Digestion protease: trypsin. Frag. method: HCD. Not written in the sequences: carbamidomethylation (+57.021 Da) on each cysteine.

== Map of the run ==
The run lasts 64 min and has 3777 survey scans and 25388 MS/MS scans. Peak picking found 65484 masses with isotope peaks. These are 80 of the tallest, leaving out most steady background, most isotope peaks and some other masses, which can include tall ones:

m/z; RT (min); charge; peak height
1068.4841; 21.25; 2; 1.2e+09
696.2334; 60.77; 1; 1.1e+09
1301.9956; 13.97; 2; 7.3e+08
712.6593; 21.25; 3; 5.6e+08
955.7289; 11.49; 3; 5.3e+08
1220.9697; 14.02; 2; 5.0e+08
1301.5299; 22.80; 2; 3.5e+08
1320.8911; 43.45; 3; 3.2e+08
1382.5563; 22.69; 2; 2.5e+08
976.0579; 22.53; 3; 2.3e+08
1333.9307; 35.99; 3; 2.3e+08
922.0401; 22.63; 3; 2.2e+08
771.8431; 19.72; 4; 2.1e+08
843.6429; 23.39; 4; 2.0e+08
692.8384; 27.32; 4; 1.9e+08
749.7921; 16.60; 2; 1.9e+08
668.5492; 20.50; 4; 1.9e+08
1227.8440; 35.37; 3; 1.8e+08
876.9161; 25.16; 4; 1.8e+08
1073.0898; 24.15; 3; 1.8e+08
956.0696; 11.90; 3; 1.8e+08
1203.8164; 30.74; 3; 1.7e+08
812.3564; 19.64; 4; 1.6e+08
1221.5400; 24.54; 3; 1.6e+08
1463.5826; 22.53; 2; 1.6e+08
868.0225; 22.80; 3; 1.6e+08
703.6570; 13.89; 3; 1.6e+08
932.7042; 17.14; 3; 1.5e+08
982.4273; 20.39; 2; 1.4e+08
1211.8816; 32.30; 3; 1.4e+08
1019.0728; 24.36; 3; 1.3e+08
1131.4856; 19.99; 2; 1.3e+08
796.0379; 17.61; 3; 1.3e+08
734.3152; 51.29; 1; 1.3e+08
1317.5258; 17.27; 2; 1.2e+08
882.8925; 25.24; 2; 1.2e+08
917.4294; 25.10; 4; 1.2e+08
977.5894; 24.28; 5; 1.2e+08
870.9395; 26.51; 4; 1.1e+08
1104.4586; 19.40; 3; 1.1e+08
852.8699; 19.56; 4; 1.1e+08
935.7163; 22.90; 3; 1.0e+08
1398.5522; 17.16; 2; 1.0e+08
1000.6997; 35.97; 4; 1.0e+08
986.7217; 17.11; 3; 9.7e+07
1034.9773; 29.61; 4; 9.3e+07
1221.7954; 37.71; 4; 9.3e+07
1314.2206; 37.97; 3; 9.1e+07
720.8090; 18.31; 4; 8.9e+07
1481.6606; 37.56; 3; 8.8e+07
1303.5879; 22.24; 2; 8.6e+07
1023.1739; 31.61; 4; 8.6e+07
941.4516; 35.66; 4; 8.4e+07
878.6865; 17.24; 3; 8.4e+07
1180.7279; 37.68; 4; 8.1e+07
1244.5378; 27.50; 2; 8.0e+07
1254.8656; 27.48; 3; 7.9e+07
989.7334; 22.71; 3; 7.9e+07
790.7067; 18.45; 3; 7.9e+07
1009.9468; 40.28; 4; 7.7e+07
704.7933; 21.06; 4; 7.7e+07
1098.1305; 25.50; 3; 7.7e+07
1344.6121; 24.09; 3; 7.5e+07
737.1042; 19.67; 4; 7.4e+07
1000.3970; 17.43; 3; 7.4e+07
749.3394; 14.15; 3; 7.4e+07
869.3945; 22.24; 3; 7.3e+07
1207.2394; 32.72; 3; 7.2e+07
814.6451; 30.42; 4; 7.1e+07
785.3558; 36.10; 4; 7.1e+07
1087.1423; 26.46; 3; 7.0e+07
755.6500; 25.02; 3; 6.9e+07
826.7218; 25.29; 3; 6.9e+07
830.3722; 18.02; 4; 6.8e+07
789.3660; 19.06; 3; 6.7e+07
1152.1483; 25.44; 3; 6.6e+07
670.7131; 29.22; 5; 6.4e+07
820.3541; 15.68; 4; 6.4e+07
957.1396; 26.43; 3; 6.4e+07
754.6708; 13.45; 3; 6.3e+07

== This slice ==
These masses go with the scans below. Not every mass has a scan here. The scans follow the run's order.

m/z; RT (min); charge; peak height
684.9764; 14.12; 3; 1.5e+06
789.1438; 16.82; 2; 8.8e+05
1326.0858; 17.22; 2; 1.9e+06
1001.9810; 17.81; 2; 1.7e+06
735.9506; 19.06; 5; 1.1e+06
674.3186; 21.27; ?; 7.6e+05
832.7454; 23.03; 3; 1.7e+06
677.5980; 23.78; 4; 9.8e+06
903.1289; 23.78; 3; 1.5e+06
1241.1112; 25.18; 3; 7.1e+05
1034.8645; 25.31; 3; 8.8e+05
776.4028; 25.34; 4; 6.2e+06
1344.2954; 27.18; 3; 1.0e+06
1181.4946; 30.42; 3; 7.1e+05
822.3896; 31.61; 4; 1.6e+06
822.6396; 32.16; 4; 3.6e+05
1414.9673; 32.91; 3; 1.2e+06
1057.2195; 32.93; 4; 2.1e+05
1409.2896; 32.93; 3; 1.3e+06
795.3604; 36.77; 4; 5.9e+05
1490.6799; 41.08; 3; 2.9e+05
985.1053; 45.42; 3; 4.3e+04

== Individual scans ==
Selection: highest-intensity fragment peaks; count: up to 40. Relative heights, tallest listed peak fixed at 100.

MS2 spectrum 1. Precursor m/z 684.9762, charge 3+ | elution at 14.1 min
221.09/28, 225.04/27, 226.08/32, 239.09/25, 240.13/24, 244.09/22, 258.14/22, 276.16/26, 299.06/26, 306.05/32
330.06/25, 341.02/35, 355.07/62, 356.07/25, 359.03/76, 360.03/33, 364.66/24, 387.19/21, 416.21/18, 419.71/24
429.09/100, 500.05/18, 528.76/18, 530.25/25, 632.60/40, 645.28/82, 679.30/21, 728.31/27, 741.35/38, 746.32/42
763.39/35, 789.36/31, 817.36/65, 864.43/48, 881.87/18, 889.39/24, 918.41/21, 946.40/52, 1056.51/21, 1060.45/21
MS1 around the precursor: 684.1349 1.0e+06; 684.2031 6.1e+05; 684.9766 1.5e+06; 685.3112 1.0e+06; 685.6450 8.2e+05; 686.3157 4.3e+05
Labelled peaks:
645.28 b5
817.36 b7
946.40 b8
864.43 y7
746.32 b6
763.39 y6
226.08 internal EN-H2O
789.36 a7
728.31 b6-H2O
276.16 y2
530.25 b4
889.39 b15++
364.66 b6-H2O++
244.09 internal EN
258.14 y2-H2O
1060.45 b9
679.30 p-NH3+++
387.19 y3-H2O
918.41 a8
416.21 b3
Assignment: RMQNDTAENETTEKEEK, 0.99

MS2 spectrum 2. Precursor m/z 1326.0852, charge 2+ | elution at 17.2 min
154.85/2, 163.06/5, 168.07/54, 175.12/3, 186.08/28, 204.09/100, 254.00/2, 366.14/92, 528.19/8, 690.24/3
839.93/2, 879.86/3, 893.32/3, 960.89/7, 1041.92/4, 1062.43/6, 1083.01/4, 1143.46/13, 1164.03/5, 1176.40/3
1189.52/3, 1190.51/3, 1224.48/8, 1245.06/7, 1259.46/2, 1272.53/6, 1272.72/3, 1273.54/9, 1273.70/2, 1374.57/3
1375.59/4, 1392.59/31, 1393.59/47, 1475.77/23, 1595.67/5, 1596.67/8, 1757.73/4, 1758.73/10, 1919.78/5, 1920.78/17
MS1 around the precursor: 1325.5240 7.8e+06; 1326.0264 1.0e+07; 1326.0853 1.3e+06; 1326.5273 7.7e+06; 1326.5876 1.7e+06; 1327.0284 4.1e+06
Labelled peaks: no assignments
Assignment: none found

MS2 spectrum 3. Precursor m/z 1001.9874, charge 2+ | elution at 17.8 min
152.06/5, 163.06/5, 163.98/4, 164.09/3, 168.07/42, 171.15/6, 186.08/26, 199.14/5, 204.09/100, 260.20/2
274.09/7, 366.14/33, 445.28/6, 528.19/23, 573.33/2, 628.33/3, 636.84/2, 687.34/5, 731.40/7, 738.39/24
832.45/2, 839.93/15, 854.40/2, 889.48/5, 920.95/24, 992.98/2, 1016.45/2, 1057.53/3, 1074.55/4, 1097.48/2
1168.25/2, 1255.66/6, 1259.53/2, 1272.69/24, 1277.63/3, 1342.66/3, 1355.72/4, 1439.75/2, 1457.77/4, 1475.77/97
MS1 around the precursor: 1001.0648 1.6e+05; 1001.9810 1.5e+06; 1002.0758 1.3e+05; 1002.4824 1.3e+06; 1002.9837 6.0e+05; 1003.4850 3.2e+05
Labelled peaks:
204.09 HexNAc
1475.77 Y1
168.07 HexNAc-2H2O
366.14 HexHexNAc
186.08 HexNAc-H2O
1272.69 Y0
920.95 Y3++
738.39 Y1++
528.19 Hex2HexNAc
839.93 Y2++
731.40 y7
171.15 a2
445.28 y4
199.14 b2
889.48 y9
1074.55 y11
1057.53 y11-NH3
832.45 y8
573.33 y5
260.20 y2
636.84 Y0++
Assignment: VVANGTGTQGQLK plus an N-glycan near 730 Da; its composition is open, 0.90

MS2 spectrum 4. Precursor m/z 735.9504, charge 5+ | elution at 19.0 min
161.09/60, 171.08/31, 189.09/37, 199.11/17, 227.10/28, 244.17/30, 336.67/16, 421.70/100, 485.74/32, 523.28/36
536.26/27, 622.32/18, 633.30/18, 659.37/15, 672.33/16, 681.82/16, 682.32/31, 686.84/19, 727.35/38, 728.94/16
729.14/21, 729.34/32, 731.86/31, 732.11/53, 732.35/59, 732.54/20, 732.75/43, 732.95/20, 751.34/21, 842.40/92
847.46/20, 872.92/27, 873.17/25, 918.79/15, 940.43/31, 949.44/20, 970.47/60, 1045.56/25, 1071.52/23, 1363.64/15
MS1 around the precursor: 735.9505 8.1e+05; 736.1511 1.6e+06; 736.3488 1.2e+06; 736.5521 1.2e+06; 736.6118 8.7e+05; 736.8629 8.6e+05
Labelled peaks:
970.47 y9
161.09 a2
732.35 p-H2O^5
732.75 p-NH3^5 isotope
189.09 b2
485.74 y9++
171.08 b2-H2O
536.26 y10++
1071.52 y10
751.34 b14++
732.54 p-NH3^5
732.95 p-NH3^5 2nd isotope
686.84 y13++
622.32 y6
Assignment: TSTSLHSHTSSTHHPEVTSTSTTSITPNHTSTGTR, 0.60

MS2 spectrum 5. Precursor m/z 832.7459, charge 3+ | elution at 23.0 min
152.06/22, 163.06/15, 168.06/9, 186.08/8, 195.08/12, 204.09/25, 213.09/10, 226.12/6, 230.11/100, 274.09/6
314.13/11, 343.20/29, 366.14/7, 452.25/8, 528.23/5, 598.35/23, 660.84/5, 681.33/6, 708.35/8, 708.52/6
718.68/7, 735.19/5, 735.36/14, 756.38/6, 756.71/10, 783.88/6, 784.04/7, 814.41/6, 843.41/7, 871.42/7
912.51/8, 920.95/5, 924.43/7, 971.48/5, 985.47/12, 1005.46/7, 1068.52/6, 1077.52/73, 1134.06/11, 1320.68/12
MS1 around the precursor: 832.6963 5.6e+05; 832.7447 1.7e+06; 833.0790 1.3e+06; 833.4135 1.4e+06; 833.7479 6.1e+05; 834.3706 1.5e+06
Labelled peaks:
230.11 b2
1077.52 y21++
343.20 b3
598.35 y5
1134.06 y22++
314.13 internal PDT
213.09 b2-NH3
756.71 y22+++ isotope
912.51 y8
452.25 internal EKPP
871.42 y17++
718.68 y21+++
756.38 y22+++
1068.52 y21-H2O++
528.23 internal PDTVN(deam)
971.48 y19++
920.95 y18++
Assignment: TQIPDTVN(deam)GGNSGNLDGEKPPEKK, 0.35; else TQIPDTVNGGN(deam)SGNLDGEKPPEKK, 0.20; else TQIPDTVNGGNSGN(deam)LDGEKPPEKK, 0.20
The fragments leave the site open.

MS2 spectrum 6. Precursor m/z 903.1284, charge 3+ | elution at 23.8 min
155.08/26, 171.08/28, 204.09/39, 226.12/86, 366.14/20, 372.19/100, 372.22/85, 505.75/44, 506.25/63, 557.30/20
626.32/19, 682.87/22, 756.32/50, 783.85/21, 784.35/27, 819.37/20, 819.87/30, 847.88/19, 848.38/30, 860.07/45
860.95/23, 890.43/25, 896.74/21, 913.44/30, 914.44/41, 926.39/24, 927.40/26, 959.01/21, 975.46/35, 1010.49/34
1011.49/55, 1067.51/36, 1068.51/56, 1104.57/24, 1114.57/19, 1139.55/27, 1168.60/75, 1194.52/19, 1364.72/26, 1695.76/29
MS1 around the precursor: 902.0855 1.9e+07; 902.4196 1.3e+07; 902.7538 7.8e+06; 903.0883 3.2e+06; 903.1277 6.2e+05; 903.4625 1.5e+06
Labelled peaks:
372.19 y3
1168.60 b20++
1364.72 b11
890.43 y7
1104.57 b19++
860.95 b15++
682.87 b11++
959.01 b17++
1114.57 b9
626.32 b10++
Assignment: RPLEQQQPHHIPTSAPVYQQPQQ, 0.90

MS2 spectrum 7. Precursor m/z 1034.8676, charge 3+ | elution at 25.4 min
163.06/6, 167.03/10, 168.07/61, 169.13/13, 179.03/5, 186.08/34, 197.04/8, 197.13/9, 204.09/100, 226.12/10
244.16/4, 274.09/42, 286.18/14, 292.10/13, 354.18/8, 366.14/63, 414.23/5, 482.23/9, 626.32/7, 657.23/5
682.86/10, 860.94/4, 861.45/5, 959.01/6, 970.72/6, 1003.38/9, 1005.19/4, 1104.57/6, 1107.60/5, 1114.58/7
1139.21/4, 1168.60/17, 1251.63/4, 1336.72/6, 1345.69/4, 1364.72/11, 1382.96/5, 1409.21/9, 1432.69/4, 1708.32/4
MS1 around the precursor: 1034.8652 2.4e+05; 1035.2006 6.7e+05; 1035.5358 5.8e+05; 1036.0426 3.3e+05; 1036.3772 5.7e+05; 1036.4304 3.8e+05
Against scan 6, this peptide measures about 395.22 Da heavier. The peaks in common include that scan's b9, b10++, b11, b11++, b15++, b17++, b19++ and b20++.
Labelled peaks:
1168.60 b20++
286.18 y3
1364.72 b11
682.86 b11++
1409.21 b24++
626.32 b10++
1114.58 b9
1336.72 a11
959.01 b17++
1104.57 b19++
414.23 y4
1251.63 b10
860.94 b15++
Assignment: RPLEQQQPHHIPTSAPVYQQPQQQPVA, 0.90

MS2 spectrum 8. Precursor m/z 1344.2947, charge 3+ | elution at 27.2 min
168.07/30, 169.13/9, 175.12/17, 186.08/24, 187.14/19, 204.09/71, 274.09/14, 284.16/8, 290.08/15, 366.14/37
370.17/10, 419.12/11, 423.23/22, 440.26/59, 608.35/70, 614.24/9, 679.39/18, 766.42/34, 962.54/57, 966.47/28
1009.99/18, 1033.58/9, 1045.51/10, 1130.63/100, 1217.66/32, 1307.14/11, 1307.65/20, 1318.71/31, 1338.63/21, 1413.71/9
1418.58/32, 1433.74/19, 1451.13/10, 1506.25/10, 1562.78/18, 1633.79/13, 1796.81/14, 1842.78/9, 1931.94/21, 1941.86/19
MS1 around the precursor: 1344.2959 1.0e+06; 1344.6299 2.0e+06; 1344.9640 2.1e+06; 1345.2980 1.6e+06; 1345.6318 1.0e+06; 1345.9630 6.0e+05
Labelled peaks:
1130.63 y12
608.35 y6
440.26 y4
962.54 y10
766.42 y8
1418.58 b12
1217.66 y13
1318.71 y14
966.47 y20++
423.23 y4-NH3
1338.63 p-NH3+++
1931.94 y20
1307.65 y27++ isotope
1433.74 y15
1941.86 b17
187.14 a2
1009.99 y21++
1562.78 y16
679.39 y7
175.12 y1
290.08 internal CE
1307.14 y27++
419.12 internal CEE
1045.51 y22++
1506.25 y31++
370.17 internal PSNA
1451.13 b27++
1842.78 b16
614.24 internal PSNAED
1413.71 y29++
1033.58 y11
284.16 internal PVS
Assignment: TLCEEEEEGQGRPQQAVASPSNAEDTSPAPVSAPAPPAR, 0.99

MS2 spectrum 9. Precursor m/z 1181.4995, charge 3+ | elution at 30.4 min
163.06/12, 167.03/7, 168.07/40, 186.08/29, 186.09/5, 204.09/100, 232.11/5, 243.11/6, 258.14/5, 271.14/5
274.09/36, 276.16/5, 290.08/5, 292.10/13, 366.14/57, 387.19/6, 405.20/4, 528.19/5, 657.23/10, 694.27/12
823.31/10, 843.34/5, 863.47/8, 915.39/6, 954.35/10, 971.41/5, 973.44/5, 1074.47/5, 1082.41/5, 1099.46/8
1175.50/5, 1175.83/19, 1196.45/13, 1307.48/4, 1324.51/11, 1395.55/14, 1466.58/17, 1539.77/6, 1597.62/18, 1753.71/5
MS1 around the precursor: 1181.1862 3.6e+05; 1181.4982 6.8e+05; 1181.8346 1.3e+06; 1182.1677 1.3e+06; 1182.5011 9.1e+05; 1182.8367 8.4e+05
Labelled peaks:
1175.83 p-NH3+++
1597.62 y13
1466.58 y12
1395.55 y11
1196.45 y9
694.27 y5
1324.51 y10
954.35 y7
823.31 y6
915.39 b18-NH3++
387.19 y3-H2O
243.11 internal ANG
186.09 b2
1082.41 y8
1175.50 p-H2O+++
973.44 b19++
276.16 y2
1753.71 y15
971.41 b9-NH3
271.14 internal NGV
843.34 b8-NH3
1074.47 b21++
258.14 y2-H2O
405.20 y3
1307.48 y10-NH3
Assignment: QGNDTDKTQGAQTCVANGVMAAQNQMECEEEK, 0.90

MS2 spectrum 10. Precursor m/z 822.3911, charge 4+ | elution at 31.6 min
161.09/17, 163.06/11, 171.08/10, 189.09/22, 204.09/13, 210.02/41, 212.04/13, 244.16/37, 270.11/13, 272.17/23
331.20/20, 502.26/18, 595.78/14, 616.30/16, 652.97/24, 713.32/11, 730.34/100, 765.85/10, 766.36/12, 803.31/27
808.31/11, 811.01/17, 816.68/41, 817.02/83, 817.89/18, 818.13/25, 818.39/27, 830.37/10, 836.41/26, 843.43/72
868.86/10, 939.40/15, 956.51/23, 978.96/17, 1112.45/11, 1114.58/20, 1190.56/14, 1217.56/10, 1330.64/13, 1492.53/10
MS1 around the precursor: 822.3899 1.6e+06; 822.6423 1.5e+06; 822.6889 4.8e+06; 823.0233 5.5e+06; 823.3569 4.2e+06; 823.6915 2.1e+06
Labelled peaks:
730.34 y13++
818.39 p-NH3++++ isotope
836.41 y7
818.13 p-NH3++++
652.97 y18+++
189.09 a2
817.89 p-H2O++++
978.96 y18++
595.78 y10++
1190.56 y10
270.11 internal PGD
1330.64 b12
766.36 y14++ isotope
1217.56 b11
765.85 y14++
830.37 y15++
Assignment: SEEEGSLKLEDLPTVEAPGDPQEPQNNAHR, 0.60

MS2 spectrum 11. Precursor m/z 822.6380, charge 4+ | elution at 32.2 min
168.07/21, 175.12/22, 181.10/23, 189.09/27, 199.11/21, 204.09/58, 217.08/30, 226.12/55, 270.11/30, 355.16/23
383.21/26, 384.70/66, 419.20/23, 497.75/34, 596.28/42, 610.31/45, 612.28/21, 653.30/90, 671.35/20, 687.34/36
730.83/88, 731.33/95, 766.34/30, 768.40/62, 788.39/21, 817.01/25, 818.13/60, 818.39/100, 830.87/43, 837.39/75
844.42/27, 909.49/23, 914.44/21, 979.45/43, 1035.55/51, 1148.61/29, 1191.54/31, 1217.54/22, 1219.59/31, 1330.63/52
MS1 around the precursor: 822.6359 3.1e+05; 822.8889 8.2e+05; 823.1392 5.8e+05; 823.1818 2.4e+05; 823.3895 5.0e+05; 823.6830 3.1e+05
Labelled peaks:
818.39 p-NH3++++
731.33 y13++ isotope
653.30 y18+++
730.83 y13++
837.39 y7
818.13 p-H2O++++
226.12 internal PQ
1330.63 b12
979.45 y18++
830.87 y15++
596.28 y10++
1191.54 y10
270.11 internal PGD
766.34 y14++
217.08 b2
189.09 a2
383.21 y3
355.16 internal PQE
419.20 y7++
181.10 internal PT-H2O
175.12 y1
1217.54 b11
199.11 internal PT
914.44 b17++
612.28 y5
Assignment: SEEEGSLKLEDLPTVEAPGDPQEPQNN(deam)AHR, 0.65; else SEEEGSLKLEDLPTVEAPGDPQEPQN(deam)NAHR, 0.20
The fragments leave the site open.

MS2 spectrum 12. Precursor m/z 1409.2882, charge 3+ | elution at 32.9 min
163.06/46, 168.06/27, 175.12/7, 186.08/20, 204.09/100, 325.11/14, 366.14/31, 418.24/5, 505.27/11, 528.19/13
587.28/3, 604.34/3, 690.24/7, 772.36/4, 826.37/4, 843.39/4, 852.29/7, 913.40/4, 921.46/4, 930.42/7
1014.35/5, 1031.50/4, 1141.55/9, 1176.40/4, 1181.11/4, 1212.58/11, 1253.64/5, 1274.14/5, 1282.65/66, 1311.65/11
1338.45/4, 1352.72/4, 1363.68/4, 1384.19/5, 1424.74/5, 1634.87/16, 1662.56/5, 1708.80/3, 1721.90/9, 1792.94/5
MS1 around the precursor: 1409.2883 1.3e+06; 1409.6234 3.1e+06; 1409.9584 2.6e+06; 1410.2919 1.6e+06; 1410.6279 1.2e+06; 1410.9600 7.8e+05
Labelled peaks:
204.09 HexNAc
1282.65 Y1++
366.14 HexHexNAc
168.06 HexNAc-2H2O
186.08 HexNAc-H2O
528.19 Hex2HexNAc
505.27 y5
175.12 y1
930.42 b10
418.24 y4
1253.64 b13
1384.19 Y2++
843.39 b9
772.36 b8
913.40 b10-NH3
1181.11 Y0++
826.37 b9-NH3
1352.72 b14
604.34 y6
587.28 b6
Assignment: VTNSNANAASPLIVAGYNVSGSVR plus an N-glycan near 1865 Da; its composition is open, 0.90

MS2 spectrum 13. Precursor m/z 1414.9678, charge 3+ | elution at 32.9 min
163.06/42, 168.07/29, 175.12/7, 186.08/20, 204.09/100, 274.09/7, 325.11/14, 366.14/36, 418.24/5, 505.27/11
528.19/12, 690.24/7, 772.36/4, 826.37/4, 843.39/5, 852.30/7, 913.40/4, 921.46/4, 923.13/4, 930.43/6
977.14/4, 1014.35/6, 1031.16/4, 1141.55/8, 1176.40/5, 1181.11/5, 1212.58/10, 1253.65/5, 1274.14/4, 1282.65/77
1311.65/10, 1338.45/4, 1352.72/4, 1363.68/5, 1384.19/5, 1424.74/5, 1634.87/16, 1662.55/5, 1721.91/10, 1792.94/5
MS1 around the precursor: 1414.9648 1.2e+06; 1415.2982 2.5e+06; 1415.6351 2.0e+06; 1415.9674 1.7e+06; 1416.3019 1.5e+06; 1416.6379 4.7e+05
Labelled peaks:
204.09 HexNAc
1282.65 Y1++
366.14 HexHexNAc
168.07 HexNAc-2H2O
186.08 HexNAc-H2O
528.19 Hex2HexNAc
505.27 y5
274.09 NeuAc-H2O
175.12 y1
930.43 b10
1384.19 Y2++
1181.11 Y0++
1253.65 b13
418.24 y4
843.39 b9
772.36 b8
1352.72 b14
826.37 b9-NH3
913.40 b10-NH3
977.14 Y3+++
923.13 Y2+++
1031.16 Y4+++
Assignment: VTNSNANAASPLIVAGYNVSGSVR plus an N-glycan near 1882 Da; its composition is open, 0.90

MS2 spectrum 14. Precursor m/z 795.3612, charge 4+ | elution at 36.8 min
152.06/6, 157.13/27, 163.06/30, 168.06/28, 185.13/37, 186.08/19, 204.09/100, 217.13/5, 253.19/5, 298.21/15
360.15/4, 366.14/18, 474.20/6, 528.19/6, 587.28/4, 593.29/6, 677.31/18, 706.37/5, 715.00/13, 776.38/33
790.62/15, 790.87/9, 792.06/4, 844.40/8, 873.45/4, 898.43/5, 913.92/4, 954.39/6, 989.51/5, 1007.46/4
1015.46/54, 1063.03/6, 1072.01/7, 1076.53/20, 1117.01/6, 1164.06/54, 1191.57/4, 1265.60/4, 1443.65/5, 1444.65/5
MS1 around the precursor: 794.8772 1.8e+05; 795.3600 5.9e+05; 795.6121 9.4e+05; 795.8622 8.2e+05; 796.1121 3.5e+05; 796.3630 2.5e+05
Labelled peaks: no assignments
Assignment: unidentified

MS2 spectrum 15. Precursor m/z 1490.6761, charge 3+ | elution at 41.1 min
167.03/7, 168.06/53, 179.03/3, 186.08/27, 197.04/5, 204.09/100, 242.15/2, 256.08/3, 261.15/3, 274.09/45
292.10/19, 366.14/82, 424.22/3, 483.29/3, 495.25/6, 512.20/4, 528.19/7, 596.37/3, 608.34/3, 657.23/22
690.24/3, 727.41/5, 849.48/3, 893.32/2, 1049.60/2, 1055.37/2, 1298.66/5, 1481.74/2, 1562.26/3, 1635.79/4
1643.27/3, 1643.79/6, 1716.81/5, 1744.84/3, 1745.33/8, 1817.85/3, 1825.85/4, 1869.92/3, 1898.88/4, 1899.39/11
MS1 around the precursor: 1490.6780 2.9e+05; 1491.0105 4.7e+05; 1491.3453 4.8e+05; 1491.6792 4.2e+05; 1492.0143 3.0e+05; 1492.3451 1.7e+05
Labelled peaks:
204.09 HexNAc
366.14 HexHexNAc
168.06 HexNAc-2H2O
186.08 HexNAc-H2O
528.19 Hex2HexNAc
495.25 y4
1298.66 Y1++
727.41 b7
512.20 HexHexNAcFuc
849.48 y7
608.34 y5
596.37 b6
261.15 y2
483.29 b5
1562.26 Y4++
424.22 y3
1643.27 Y5++
242.15 internal IQ
1049.60 y9
Assignment: AIIQGLMPDQNYTVQIIAYNK plus an N-glycan near 2077 Da; its composition is open, 0.90

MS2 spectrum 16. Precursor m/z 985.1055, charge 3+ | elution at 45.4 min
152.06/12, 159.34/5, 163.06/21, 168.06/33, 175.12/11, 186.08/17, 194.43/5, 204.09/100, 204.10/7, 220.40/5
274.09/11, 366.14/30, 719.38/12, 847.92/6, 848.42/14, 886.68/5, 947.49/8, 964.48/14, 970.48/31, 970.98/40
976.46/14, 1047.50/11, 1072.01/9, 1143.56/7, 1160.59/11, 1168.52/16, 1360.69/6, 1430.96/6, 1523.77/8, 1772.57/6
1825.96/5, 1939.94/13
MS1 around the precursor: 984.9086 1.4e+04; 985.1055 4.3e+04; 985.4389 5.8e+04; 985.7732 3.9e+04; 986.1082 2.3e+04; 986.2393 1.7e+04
Labelled peaks:
204.09 HexNAc
970.98 Y1++ isotope
168.06 HexNAc-2H2O
970.48 Y1++
366.14 HexHexNAc
186.08 HexNAc-H2O
976.46 y7
1939.94 Y1
1047.50 y8
175.12 y1
1160.59 y9
1072.01 Y2++
1523.77 y12
1143.56 y9-NH3
Assignment: VN(HexNAc2Hex5)YSLLADICNLWR, 0.90

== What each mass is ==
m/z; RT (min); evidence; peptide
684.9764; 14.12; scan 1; RMQNDTAENETTEKEEK
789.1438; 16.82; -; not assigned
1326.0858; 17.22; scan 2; not assigned
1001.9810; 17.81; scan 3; VVANGTGTQGQLK carrying about 730 Da of N-glycan of unsettled composition
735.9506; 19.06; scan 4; TSTSLHSHTSSTHHPEVTSTSTTSITPNHTSTGTR (uncertain)
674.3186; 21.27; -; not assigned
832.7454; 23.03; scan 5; TQIPDTVN(deam)GGNSGNLDGEKPPEKK (only a guess)
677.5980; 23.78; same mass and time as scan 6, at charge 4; RPLEQQQPHHIPTSAPVYQQPQQ
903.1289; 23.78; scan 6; RPLEQQQPHHIPTSAPVYQQPQQ
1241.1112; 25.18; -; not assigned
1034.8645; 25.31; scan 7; RPLEQQQPHHIPTSAPVYQQPQQQPVA
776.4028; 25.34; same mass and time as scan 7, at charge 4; RPLEQQQPHHIPTSAPVYQQPQQQPVA
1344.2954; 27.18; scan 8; TLCEEEEEGQGRPQQAVASPSNAEDTSPAPVSAPAPPAR
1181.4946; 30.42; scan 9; QGNDTDKTQGAQTCVANGVMAAQNQMECEEEK
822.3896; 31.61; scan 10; SEEEGSLKLEDLPTVEAPGDPQEPQNNAHR (uncertain)
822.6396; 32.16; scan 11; SEEEGSLKLEDLPTVEAPGDPQEPQNN(deam)AHR (site uncertain)
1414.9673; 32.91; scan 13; VTNSNANAASPLIVAGYNVSGSVR, glycosylated (about 1882 Da of glycan, composition uncertain)
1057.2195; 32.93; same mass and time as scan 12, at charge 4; VTNSNANAASPLIVAGYNVSGSVR carrying about 1865 Da of N-glycan of unsettled composition
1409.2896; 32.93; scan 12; VTNSNANAASPLIVAGYNVSGSVR with an N-glycan of about 1865 Da, composition not settled
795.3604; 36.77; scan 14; not assigned
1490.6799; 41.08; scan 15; AIIQGLMPDQNYTVQIIAYNK carrying about 2077 Da of N-glycan of unsettled composition
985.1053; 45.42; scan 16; VN(HexNAc2Hex5)YSLLADICNLWR